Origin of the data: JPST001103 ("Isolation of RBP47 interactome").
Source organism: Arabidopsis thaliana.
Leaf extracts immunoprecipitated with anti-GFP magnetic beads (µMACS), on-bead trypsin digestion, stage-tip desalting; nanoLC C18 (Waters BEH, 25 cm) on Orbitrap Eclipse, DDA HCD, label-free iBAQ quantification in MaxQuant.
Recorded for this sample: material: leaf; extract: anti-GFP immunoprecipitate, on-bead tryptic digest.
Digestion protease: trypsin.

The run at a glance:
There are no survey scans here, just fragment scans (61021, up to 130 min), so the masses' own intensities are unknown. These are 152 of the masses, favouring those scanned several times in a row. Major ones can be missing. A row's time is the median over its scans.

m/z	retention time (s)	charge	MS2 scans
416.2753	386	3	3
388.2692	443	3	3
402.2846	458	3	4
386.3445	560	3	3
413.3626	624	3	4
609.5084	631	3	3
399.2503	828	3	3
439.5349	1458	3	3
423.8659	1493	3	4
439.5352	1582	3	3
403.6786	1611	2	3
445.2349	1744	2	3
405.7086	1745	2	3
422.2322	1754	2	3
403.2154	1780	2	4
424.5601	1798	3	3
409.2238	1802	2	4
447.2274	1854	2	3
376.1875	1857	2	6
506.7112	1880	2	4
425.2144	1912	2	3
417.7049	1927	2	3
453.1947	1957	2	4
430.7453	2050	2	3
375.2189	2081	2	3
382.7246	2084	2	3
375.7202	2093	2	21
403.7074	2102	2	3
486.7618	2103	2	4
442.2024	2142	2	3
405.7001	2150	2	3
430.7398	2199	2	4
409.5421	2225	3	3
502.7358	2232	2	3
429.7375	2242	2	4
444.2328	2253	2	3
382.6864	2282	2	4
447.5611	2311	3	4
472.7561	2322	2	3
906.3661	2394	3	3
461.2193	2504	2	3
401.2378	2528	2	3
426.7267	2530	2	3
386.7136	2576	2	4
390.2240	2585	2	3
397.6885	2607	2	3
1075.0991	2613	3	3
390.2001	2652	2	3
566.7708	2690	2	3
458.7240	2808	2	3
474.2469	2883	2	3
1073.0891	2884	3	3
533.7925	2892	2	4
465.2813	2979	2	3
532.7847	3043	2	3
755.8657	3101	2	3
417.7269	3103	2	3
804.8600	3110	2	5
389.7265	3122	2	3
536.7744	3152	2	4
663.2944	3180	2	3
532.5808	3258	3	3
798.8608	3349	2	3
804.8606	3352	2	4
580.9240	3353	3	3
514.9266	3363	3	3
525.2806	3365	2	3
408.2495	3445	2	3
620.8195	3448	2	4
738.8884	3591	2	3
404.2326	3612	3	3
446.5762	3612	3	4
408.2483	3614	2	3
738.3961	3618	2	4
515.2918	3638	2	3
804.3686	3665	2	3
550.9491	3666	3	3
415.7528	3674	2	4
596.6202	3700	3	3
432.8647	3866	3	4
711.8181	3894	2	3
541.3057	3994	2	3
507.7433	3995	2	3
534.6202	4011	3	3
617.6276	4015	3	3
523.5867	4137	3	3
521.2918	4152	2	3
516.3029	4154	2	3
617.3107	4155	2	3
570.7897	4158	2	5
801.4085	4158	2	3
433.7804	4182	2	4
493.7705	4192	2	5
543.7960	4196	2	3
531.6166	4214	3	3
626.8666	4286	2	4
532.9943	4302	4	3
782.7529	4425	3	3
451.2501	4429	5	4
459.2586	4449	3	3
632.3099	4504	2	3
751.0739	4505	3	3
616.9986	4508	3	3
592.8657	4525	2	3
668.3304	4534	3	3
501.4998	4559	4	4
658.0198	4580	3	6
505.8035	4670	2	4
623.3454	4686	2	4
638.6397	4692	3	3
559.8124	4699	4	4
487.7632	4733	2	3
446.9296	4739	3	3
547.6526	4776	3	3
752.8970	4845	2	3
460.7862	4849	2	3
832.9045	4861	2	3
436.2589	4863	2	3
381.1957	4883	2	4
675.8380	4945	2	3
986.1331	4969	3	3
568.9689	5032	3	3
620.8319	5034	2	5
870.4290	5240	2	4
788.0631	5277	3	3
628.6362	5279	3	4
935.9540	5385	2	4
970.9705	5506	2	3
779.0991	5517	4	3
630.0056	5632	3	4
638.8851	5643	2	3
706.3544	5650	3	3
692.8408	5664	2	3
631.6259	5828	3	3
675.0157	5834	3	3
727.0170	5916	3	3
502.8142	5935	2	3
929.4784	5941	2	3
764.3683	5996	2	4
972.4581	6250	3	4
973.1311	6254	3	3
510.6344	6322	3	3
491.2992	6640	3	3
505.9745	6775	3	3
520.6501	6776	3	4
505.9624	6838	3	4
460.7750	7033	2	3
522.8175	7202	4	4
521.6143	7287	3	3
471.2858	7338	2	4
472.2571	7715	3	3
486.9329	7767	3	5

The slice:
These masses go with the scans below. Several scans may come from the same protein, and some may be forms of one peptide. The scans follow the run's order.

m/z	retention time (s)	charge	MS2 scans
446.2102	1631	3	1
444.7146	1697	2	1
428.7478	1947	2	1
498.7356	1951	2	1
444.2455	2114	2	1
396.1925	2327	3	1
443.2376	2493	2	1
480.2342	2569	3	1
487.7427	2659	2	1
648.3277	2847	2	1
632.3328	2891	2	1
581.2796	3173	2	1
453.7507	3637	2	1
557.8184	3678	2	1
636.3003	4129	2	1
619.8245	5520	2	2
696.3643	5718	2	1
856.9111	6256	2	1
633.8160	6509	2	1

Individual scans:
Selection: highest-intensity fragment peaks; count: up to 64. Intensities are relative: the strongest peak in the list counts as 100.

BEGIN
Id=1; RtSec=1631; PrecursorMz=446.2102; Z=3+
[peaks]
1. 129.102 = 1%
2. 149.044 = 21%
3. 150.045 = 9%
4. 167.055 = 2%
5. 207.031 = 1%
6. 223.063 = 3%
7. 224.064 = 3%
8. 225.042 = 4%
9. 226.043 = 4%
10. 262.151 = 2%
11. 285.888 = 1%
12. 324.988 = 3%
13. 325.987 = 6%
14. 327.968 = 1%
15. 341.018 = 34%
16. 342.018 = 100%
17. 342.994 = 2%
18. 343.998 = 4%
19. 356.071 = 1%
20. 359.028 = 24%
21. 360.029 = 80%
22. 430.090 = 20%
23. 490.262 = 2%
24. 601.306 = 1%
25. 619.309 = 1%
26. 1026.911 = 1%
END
Suggested sequence: MKDNQTEVESR
Confidence in the match: probable
Fragment matches: 490.262 y4; 262.151 y2; 619.309 y5; 601.306 y5-H2O

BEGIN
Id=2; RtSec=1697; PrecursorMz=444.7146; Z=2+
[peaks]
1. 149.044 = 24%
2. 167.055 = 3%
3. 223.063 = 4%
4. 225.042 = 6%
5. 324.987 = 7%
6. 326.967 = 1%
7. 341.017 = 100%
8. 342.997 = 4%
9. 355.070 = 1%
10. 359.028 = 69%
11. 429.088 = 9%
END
Suggested sequence: HGDPTFSK
Confidence in the match: possible
Fragment matches: -

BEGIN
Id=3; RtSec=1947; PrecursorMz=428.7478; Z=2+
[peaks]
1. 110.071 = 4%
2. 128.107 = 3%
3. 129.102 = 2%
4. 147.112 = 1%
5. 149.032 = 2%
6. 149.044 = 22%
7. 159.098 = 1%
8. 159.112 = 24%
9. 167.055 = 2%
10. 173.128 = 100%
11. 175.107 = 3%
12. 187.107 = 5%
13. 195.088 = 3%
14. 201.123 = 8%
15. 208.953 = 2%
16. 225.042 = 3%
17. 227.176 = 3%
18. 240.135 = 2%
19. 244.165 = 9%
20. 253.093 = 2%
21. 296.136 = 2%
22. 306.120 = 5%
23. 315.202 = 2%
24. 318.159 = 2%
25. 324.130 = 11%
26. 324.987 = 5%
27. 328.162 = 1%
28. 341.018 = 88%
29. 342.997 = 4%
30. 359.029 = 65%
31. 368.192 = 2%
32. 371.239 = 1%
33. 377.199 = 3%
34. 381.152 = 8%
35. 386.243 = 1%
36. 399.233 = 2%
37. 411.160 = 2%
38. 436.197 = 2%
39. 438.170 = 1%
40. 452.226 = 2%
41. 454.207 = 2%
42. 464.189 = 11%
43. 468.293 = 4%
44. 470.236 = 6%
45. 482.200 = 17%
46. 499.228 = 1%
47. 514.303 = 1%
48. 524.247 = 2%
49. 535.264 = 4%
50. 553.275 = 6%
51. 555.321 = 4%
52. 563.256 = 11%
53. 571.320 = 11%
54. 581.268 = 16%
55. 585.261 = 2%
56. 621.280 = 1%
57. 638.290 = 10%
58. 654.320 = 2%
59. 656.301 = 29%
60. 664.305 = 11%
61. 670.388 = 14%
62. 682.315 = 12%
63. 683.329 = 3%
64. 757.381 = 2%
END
Suggested sequence: SVVGQAAPK
Confidence in the match: probable
Fragment matches: 159.112 a2; 670.388 y7; 571.320 y6; 244.165 y2; 187.107 b2; 315.202 y3; 129.102 y1-H2O; 147.112 y1; 514.303 y5; 386.243 y4

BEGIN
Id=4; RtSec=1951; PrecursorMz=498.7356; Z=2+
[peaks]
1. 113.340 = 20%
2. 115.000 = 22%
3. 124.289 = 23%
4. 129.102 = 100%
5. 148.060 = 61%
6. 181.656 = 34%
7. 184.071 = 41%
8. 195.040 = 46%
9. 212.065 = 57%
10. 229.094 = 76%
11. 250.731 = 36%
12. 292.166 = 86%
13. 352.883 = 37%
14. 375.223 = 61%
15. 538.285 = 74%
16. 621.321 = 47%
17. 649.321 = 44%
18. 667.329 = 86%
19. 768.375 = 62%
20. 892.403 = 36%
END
Suggested sequence: NNTEYKVE
Confidence in the match: confident
Fragment matches: 667.329 y5; 292.166 internal YK; 229.094 b2; 538.285 y4; 768.375 y6; 375.223 y3; 148.060 y1; 212.065 b2-NH3; 649.321 y5-H2O

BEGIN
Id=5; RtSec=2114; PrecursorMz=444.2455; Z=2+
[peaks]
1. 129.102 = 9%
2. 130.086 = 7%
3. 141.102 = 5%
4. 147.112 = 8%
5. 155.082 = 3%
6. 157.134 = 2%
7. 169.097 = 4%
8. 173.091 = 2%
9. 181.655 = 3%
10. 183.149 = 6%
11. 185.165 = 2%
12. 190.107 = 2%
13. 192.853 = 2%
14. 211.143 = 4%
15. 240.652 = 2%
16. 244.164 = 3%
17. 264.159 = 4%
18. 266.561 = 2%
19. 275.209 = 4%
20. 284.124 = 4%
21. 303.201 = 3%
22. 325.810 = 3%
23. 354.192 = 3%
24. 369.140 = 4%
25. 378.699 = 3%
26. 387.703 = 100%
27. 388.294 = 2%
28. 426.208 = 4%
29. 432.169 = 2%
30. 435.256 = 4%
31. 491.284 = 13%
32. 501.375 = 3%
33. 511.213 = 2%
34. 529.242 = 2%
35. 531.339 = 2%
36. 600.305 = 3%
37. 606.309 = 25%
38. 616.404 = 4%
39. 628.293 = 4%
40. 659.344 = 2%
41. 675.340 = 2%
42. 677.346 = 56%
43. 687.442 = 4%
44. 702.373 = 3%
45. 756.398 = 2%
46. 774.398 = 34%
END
Suggested sequence: LPADTSGVK
Confidence in the match: confident
Fragment matches: 387.703 y8 2+; 677.346 y7; 774.398 y8; 606.309 y6; 491.284 y5; 129.102 y1-H2O; 147.112 y1; 130.086 y1-NH3; 183.149 a2; 141.102 internal PA-CO; 211.143 b2; 169.097 internal PA; 284.124 internal PAD; 303.201 y3; 378.699 y8-H2O 2+

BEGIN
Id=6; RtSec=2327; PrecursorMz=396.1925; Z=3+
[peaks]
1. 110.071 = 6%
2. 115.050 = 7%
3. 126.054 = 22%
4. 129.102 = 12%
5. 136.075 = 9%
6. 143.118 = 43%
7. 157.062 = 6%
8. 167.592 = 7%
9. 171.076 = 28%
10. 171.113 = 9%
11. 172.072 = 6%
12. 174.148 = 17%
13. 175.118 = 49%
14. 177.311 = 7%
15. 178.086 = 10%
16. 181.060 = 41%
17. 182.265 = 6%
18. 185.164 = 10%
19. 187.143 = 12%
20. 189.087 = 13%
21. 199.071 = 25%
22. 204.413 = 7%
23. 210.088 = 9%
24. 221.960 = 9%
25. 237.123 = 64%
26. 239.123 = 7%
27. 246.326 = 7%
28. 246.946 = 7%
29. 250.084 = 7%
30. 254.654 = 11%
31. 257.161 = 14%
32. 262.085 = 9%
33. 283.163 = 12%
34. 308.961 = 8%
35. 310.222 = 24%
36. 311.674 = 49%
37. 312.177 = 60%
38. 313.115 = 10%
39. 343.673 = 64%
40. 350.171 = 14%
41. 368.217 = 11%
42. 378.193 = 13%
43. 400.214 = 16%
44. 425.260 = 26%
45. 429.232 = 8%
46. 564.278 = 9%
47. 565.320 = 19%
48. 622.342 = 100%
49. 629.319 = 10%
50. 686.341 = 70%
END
Suggested sequence: ESGGGLGGM[+15.9949]LHR
Confidence in the match: confident
Fragment matches: 622.342 y6-CH4SO; 686.341 y6; 343.673 y6 2+; 312.177 y2; 311.674 y6-CH4SO 2+; 175.118 y1; 425.260 y3; 199.071 b2-H2O; 565.320 y5-CH4SO; 400.214 y7 2+; 189.087 a2; 368.217 y7-CH4SO 2+; 313.115 b4-H2O; 629.319 y5; 262.085 internal GGM[+15.9949]; 172.072 internal GGG; 110.071 imm. H

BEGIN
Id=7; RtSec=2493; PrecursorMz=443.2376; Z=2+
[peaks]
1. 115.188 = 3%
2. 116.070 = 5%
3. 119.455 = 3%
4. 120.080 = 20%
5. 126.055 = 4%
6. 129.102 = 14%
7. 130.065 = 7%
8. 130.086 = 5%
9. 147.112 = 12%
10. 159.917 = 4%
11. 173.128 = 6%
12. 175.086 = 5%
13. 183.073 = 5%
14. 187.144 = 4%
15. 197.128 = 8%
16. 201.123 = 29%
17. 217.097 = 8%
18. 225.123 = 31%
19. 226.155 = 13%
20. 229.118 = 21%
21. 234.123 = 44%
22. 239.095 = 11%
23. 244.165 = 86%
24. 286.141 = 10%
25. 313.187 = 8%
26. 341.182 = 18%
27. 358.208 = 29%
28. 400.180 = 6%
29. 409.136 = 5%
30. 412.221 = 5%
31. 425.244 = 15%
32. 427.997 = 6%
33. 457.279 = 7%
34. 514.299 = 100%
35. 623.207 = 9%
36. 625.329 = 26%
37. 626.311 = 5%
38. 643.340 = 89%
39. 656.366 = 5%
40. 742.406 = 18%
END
Suggested sequence: [+42.0106]-TVEGVNPK
Confidence in the match: confident
Fragment matches: 514.299 y5; 643.340 y6; 244.165 y2; 225.123 b2-H2O; 201.123 internal VE-CO; 358.208 y3; 625.329 y6-H2O; 229.118 internal VE; 742.406 y7; 341.182 y3-NH3; 129.102 y1-H2O; 226.155 y2-H2O; 147.112 y1; 286.141 internal VEG; 457.279 y4; 400.180 internal EGVN; 626.311 y6-NH3; 116.070 a1; 130.086 y1-NH3

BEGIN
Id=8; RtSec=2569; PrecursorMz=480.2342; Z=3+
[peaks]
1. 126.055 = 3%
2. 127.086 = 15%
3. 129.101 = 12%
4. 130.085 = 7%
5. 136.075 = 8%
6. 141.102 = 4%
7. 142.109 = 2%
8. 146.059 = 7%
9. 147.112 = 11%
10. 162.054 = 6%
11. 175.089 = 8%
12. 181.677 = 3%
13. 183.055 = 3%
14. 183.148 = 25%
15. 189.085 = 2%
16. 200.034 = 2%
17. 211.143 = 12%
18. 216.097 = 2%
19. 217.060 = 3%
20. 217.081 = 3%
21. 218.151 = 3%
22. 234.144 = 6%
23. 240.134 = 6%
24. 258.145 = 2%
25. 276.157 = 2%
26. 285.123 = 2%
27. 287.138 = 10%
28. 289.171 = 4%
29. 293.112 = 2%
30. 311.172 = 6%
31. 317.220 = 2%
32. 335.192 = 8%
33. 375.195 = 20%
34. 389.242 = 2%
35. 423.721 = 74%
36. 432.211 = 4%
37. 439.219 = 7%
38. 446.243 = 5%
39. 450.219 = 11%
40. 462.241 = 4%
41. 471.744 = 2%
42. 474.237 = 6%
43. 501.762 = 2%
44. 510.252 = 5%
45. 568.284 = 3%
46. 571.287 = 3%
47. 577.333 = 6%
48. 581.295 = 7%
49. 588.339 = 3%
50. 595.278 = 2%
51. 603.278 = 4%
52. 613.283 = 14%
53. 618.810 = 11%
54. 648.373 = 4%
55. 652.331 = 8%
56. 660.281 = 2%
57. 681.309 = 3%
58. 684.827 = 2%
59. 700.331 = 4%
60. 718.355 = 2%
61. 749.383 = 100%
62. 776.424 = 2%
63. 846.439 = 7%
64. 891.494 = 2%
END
Suggested sequence: AMTDEDKAPYVAK
Confidence in the match: confident
Fragment matches: 129.101 y1-H2O; 147.112 y1; 618.810 y11 2+; 175.089 a2; 136.075 imm. Y; 130.085 y1-NH3; 577.333 y5; 474.237 precursor-H2O 3+; 446.243 y8 2+; 289.171 y5 2+; 648.373 y6; 568.284 y10 2+; 218.151 y2; 891.494 y8; 317.220 y3; 501.762 y9-H2O 2+

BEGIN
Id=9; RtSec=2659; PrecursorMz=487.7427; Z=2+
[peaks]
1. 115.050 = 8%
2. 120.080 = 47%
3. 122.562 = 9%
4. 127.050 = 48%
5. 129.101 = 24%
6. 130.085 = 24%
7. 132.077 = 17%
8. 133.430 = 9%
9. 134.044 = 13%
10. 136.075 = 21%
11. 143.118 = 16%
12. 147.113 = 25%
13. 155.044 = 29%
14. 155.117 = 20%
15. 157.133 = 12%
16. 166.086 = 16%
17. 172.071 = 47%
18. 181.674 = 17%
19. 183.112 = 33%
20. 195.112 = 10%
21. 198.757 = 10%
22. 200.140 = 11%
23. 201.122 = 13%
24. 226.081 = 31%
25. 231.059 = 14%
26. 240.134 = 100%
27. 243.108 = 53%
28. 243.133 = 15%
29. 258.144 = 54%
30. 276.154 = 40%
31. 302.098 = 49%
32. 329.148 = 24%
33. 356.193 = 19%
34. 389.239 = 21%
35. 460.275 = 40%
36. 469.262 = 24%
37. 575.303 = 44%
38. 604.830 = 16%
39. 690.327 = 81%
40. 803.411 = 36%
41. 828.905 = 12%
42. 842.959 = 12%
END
Suggested sequence: GNIDDALEK
Confidence in the match: confident
Fragment matches: 690.327 y6; 258.144 y2-H2O; 302.098 internal DDA; 172.071 b2; 575.303 y5; 460.275 y4; 276.154 y2; 803.411 y7; 155.044 b2-NH3; 147.113 y1; 130.085 y1-NH3; 129.101 y1-H2O; 389.239 y3

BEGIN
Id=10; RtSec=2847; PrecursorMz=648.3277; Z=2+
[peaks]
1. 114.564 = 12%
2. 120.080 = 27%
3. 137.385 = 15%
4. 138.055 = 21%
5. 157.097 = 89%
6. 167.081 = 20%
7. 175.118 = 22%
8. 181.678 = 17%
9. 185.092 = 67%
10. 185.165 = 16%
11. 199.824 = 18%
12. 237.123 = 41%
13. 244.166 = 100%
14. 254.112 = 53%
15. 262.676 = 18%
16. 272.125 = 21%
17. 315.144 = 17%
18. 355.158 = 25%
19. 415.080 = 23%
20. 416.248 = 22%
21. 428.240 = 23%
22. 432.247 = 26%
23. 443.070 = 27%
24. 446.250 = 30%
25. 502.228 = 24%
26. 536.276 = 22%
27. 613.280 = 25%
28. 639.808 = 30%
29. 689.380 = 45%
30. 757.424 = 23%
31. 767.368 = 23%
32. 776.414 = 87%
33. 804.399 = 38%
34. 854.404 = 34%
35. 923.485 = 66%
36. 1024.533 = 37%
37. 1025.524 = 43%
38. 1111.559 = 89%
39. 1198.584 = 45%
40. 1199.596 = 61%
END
Suggested sequence: PSSTFSGTVSTPK
Confidence in the match: confident
Fragment matches: 244.166 y2; 1111.559 y11; 157.097 a2; 776.414 y8; 185.092 b2; 923.485 y9; 1199.596 y12 13C; 254.112 b3-H2O; 689.380 y7; 1198.584 y12; 1024.533 y10; 639.808 precursor-NH3 2+; 120.080 imm. F; 432.247 y4; 355.158 b4-H2O; 502.228 b5-H2O; 272.125 b3; 167.081 b2-H2O

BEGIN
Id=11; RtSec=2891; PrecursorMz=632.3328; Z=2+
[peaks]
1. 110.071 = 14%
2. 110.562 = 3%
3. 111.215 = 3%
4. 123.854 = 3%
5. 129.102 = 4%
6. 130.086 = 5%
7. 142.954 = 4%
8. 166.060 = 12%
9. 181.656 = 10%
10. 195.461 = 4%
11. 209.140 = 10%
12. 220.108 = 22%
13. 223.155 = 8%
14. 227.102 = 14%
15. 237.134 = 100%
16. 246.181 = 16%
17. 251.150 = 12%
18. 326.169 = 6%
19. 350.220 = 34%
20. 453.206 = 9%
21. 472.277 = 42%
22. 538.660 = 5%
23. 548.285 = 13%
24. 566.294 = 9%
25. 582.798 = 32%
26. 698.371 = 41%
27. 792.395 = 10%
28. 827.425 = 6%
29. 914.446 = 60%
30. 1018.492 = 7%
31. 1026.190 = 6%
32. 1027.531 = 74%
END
Suggested sequence: VHISEPEPEVK
Confidence in the match: confident
Fragment matches: 237.134 b2; 1027.531 y9; 914.446 y8; 472.277 y4; 698.371 y6; 350.220 b3; 582.798 y10 2+; 246.181 y2; 110.071 imm. H; 227.102 internal EP; 548.285 b5-H2O; 251.150 internal HI; 792.395 b7; 209.140 a2; 566.294 b5; 223.155 internal HI-CO; 1018.492 b9; 326.169 internal PEV; 130.086 y1-NH3; 129.102 y1-H2O

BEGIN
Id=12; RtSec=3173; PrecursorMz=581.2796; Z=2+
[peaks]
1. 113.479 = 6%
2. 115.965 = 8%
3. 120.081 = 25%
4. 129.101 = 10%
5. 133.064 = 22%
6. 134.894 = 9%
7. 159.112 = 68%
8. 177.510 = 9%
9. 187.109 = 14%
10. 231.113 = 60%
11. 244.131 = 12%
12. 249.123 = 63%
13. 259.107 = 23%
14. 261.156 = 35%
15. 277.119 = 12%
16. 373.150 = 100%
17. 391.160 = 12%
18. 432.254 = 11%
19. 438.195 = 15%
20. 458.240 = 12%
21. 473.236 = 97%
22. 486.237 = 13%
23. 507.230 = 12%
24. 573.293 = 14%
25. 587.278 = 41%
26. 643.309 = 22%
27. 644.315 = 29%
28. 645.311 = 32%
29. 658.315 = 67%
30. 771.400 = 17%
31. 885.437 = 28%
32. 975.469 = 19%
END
Suggested sequence: EFNLANPDNK
Confidence in the match: confident
Fragment matches: 373.150 b3-H2O; 473.236 y4; 658.315 y6; 249.123 a2; 587.278 y5; 261.156 y2; 885.437 y8; 120.081 imm. F; 259.107 b2-H2O; 771.400 y7; 486.237 b4-H2O; 244.131 y2-NH3; 277.119 b2; 391.160 b3; 129.101 y1-H2O

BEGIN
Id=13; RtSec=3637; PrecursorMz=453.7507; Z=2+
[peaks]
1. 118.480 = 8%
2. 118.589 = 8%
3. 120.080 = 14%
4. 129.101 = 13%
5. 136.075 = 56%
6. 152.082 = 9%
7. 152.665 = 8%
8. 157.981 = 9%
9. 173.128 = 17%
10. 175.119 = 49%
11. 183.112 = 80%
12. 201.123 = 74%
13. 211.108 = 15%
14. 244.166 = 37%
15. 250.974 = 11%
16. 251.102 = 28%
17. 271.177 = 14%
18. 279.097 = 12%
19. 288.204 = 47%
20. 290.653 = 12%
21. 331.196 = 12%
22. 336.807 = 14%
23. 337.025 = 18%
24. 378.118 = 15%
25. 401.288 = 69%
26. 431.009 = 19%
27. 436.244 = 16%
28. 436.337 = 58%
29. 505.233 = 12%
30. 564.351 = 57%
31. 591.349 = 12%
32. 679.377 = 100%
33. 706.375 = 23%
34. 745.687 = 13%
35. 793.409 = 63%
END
Suggested sequence: ISDFLSPK
Confidence in the match: probable
Fragment matches: 183.112 b2-H2O; 201.123 b2; 793.409 y7; 244.166 y2; 706.375 y6; 173.128 a2; 120.080 imm. F; 129.101 y1-H2O; 591.349 y5; 331.196 y3

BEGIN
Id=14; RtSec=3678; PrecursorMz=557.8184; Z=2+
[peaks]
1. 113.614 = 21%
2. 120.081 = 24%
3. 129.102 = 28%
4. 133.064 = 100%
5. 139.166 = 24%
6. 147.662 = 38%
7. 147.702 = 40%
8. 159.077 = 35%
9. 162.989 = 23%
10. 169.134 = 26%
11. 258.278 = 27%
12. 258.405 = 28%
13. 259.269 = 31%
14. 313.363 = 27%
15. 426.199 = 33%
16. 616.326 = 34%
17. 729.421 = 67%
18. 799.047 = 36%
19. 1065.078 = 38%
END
Suggested sequence: not identified

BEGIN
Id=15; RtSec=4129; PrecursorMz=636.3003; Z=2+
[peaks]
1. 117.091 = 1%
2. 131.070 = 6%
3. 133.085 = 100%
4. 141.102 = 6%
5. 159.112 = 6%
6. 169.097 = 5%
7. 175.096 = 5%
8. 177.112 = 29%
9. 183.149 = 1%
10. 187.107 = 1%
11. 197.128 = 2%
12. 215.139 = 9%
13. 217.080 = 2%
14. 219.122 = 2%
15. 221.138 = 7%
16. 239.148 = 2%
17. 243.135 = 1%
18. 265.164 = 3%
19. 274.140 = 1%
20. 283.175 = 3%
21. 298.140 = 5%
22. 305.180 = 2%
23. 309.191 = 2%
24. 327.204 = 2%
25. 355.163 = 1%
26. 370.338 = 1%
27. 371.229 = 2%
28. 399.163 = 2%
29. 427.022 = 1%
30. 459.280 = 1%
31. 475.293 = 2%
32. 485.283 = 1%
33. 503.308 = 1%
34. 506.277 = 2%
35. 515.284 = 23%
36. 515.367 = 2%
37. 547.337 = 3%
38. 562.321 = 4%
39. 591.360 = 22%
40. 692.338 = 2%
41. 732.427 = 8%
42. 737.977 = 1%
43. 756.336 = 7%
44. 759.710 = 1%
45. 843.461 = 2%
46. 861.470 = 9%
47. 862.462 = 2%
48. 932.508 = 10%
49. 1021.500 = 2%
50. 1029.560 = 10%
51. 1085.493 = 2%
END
Suggested sequence: SVSSPFM[+15.9949]NTASK
Confidence in the match: probable
Fragment matches: 159.112 a2; 169.097 b2-H2O; 1021.500 y10-CH4SO; 1085.493 y10; 305.180 y3; 187.107 b2; 274.140 b3

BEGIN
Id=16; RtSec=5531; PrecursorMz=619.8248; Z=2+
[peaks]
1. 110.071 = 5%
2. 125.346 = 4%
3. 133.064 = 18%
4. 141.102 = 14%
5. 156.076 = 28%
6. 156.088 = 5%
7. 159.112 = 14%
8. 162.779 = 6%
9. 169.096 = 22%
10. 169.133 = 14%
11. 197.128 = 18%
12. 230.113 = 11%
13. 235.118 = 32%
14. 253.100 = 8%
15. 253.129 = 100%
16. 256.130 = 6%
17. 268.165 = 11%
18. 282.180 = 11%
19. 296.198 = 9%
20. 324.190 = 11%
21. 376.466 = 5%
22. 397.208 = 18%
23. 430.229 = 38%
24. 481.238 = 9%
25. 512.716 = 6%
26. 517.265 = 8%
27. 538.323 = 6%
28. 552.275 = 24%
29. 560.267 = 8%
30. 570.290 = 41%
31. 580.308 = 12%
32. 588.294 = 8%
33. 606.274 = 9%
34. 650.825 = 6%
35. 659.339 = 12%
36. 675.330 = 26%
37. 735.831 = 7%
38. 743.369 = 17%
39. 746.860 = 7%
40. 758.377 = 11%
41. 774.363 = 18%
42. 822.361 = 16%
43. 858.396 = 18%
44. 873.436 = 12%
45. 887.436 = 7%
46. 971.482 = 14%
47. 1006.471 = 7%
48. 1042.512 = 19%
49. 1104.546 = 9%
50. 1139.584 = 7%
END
Suggested sequence: VPALDYVDIPH
Confidence in the match: confident
Fragment matches: 253.129 y2; 570.290 y10 2+; 235.118 y2-H2O; 156.076 y1; 169.096 internal PA; 1042.512 y9; 197.128 b2; 397.208 internal PALD; 858.396 y7; 743.369 y6; 141.102 internal PA-CO; 169.133 a2; 971.482 y8; 580.308 y5; 659.339 b6; 873.436 b8; 282.180 internal PAL; 268.165 b3; 481.238 y4; 560.267 internal PALDY; 110.071 imm. H

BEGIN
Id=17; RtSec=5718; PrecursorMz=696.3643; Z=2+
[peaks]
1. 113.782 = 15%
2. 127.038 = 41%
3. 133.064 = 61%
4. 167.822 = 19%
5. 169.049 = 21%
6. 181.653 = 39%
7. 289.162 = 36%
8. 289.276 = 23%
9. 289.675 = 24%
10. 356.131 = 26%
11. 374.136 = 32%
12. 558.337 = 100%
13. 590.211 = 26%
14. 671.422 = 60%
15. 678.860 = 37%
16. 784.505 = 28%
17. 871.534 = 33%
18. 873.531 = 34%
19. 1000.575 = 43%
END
Suggested sequence: [+42.0106]-TTM[+15.9949]ESLIGLVNR
Confidence in the match: confident
Fragment matches: 558.337 y5; 671.422 y6; 1000.575 y9; 289.162 y2; 871.534 y8; 374.136 b3-H2O; 784.505 y7; 590.211 b5-H2O

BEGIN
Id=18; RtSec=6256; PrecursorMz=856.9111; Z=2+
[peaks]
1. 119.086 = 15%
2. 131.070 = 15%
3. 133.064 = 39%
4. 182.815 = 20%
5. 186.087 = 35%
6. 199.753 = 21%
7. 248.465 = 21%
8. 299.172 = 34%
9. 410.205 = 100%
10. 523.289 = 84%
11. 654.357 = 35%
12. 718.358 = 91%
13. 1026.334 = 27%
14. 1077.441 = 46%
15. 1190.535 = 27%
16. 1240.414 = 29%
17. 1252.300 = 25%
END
Suggested sequence: [-17.0265]-QLGQLLDEDPALM[+15.9949]DR
Confidence in the match: probable
Fragment matches: 410.205 b4; 718.358 y6; 523.289 b5; 654.357 y6-CH4SO; 186.087 internal GQ; 299.172 internal LGQ; 1190.535 y10

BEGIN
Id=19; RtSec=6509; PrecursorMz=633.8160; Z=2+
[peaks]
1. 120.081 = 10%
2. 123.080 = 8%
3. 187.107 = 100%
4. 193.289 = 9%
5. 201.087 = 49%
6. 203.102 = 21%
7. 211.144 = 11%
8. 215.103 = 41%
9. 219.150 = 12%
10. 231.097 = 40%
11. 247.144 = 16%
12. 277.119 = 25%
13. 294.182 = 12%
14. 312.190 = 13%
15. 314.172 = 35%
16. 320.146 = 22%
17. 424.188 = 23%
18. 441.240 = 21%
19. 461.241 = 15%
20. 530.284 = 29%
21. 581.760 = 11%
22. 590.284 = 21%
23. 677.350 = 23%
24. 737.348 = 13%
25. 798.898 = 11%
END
Suggested sequence: DVVFEFPITEA
Confidence in the match: confident
Fragment matches: 187.107 a2; 201.087 y2-H2O; 215.103 b2; 231.097 internal TE; 314.172 b3; 530.284 y5; 277.119 internal FE; 424.188 internal FEF; 677.350 y6; 320.146 y3; 203.102 internal TE-CO; 590.284 b5; 247.144 internal VF; 461.241 b4; 312.190 internal PIT; 737.348 b6; 294.182 internal PIT-H2O; 219.150 internal VF-CO; 211.144 internal PI; 120.081 imm. F

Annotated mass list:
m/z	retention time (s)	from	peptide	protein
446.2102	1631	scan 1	MKDNQTEVESR	HMGB5
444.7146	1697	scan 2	HGDPTFSK (uncertain)	Helicase ATP-binding domain-containing protein (A0A178UJD5), if the peptide is right
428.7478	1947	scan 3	SVVGQAAPK	NOP5-1
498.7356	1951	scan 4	NNTEYKVE	RPS7A
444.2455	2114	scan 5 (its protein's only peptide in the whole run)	LPADTSGVK	hypothetical protein (A0A384L4L6) (rests on one peptide)
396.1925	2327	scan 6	ESGGGLGGM[+15.9949]LHR	RAB18
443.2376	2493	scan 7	[+42.0106]-TVEGVNPK	a variant or close relative of Ribosomal protein L7Ae/L30e/S12e/Gadd45 family protein (F4K455)
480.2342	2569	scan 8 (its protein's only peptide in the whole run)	AMTDEDKAPYVAK	HMGB4 (rests on one peptide)
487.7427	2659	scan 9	GNIDDALEK	Prokaryotic-type class I peptide chain release factors domain-containing protein (A0A178W3I9)
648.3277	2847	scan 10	PSSTFSGTVSTPK	OEP161
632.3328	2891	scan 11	VHISEPEPEVK	ERD14
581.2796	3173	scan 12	EFNLANPDNK	HMGB5
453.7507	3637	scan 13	ISDFLSPK	PGLP1B
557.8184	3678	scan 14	unassigned	-
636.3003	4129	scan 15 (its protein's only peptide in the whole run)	SVSSPFM[+15.9949]NTASK	NIA1 (rests on one peptide)
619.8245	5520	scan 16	VPALDYVDIPH	At3g13930
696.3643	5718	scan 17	[+42.0106]-TTM[+15.9949]ESLIGLVNR	DRP1E
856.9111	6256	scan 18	[-17.0265]-QLGQLLDEDPALM[+15.9949]DR	DRP1E
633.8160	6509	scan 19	DVVFEFPITEA	RPS7A

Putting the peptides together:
- Scans 1 and 12: 2 peptides of High mobility group B protein 5 (HMGB5, O49597). These scans cover residues 1-11 and 51-60 of its 125 residues.
- Scans 4 and 19: 2 peptides of Small ribosomal subunit protein eS7z (RPS7A, Q9C514). These scans cover residues 161-168 and 181-191 of its 191 residues.
- Scans 17 and 18: 2 peptides of Phragmoplastin DRP1E (DRP1E, Q9FNX5). These scans cover residues 2-13 and 585-599 of its 624 residues.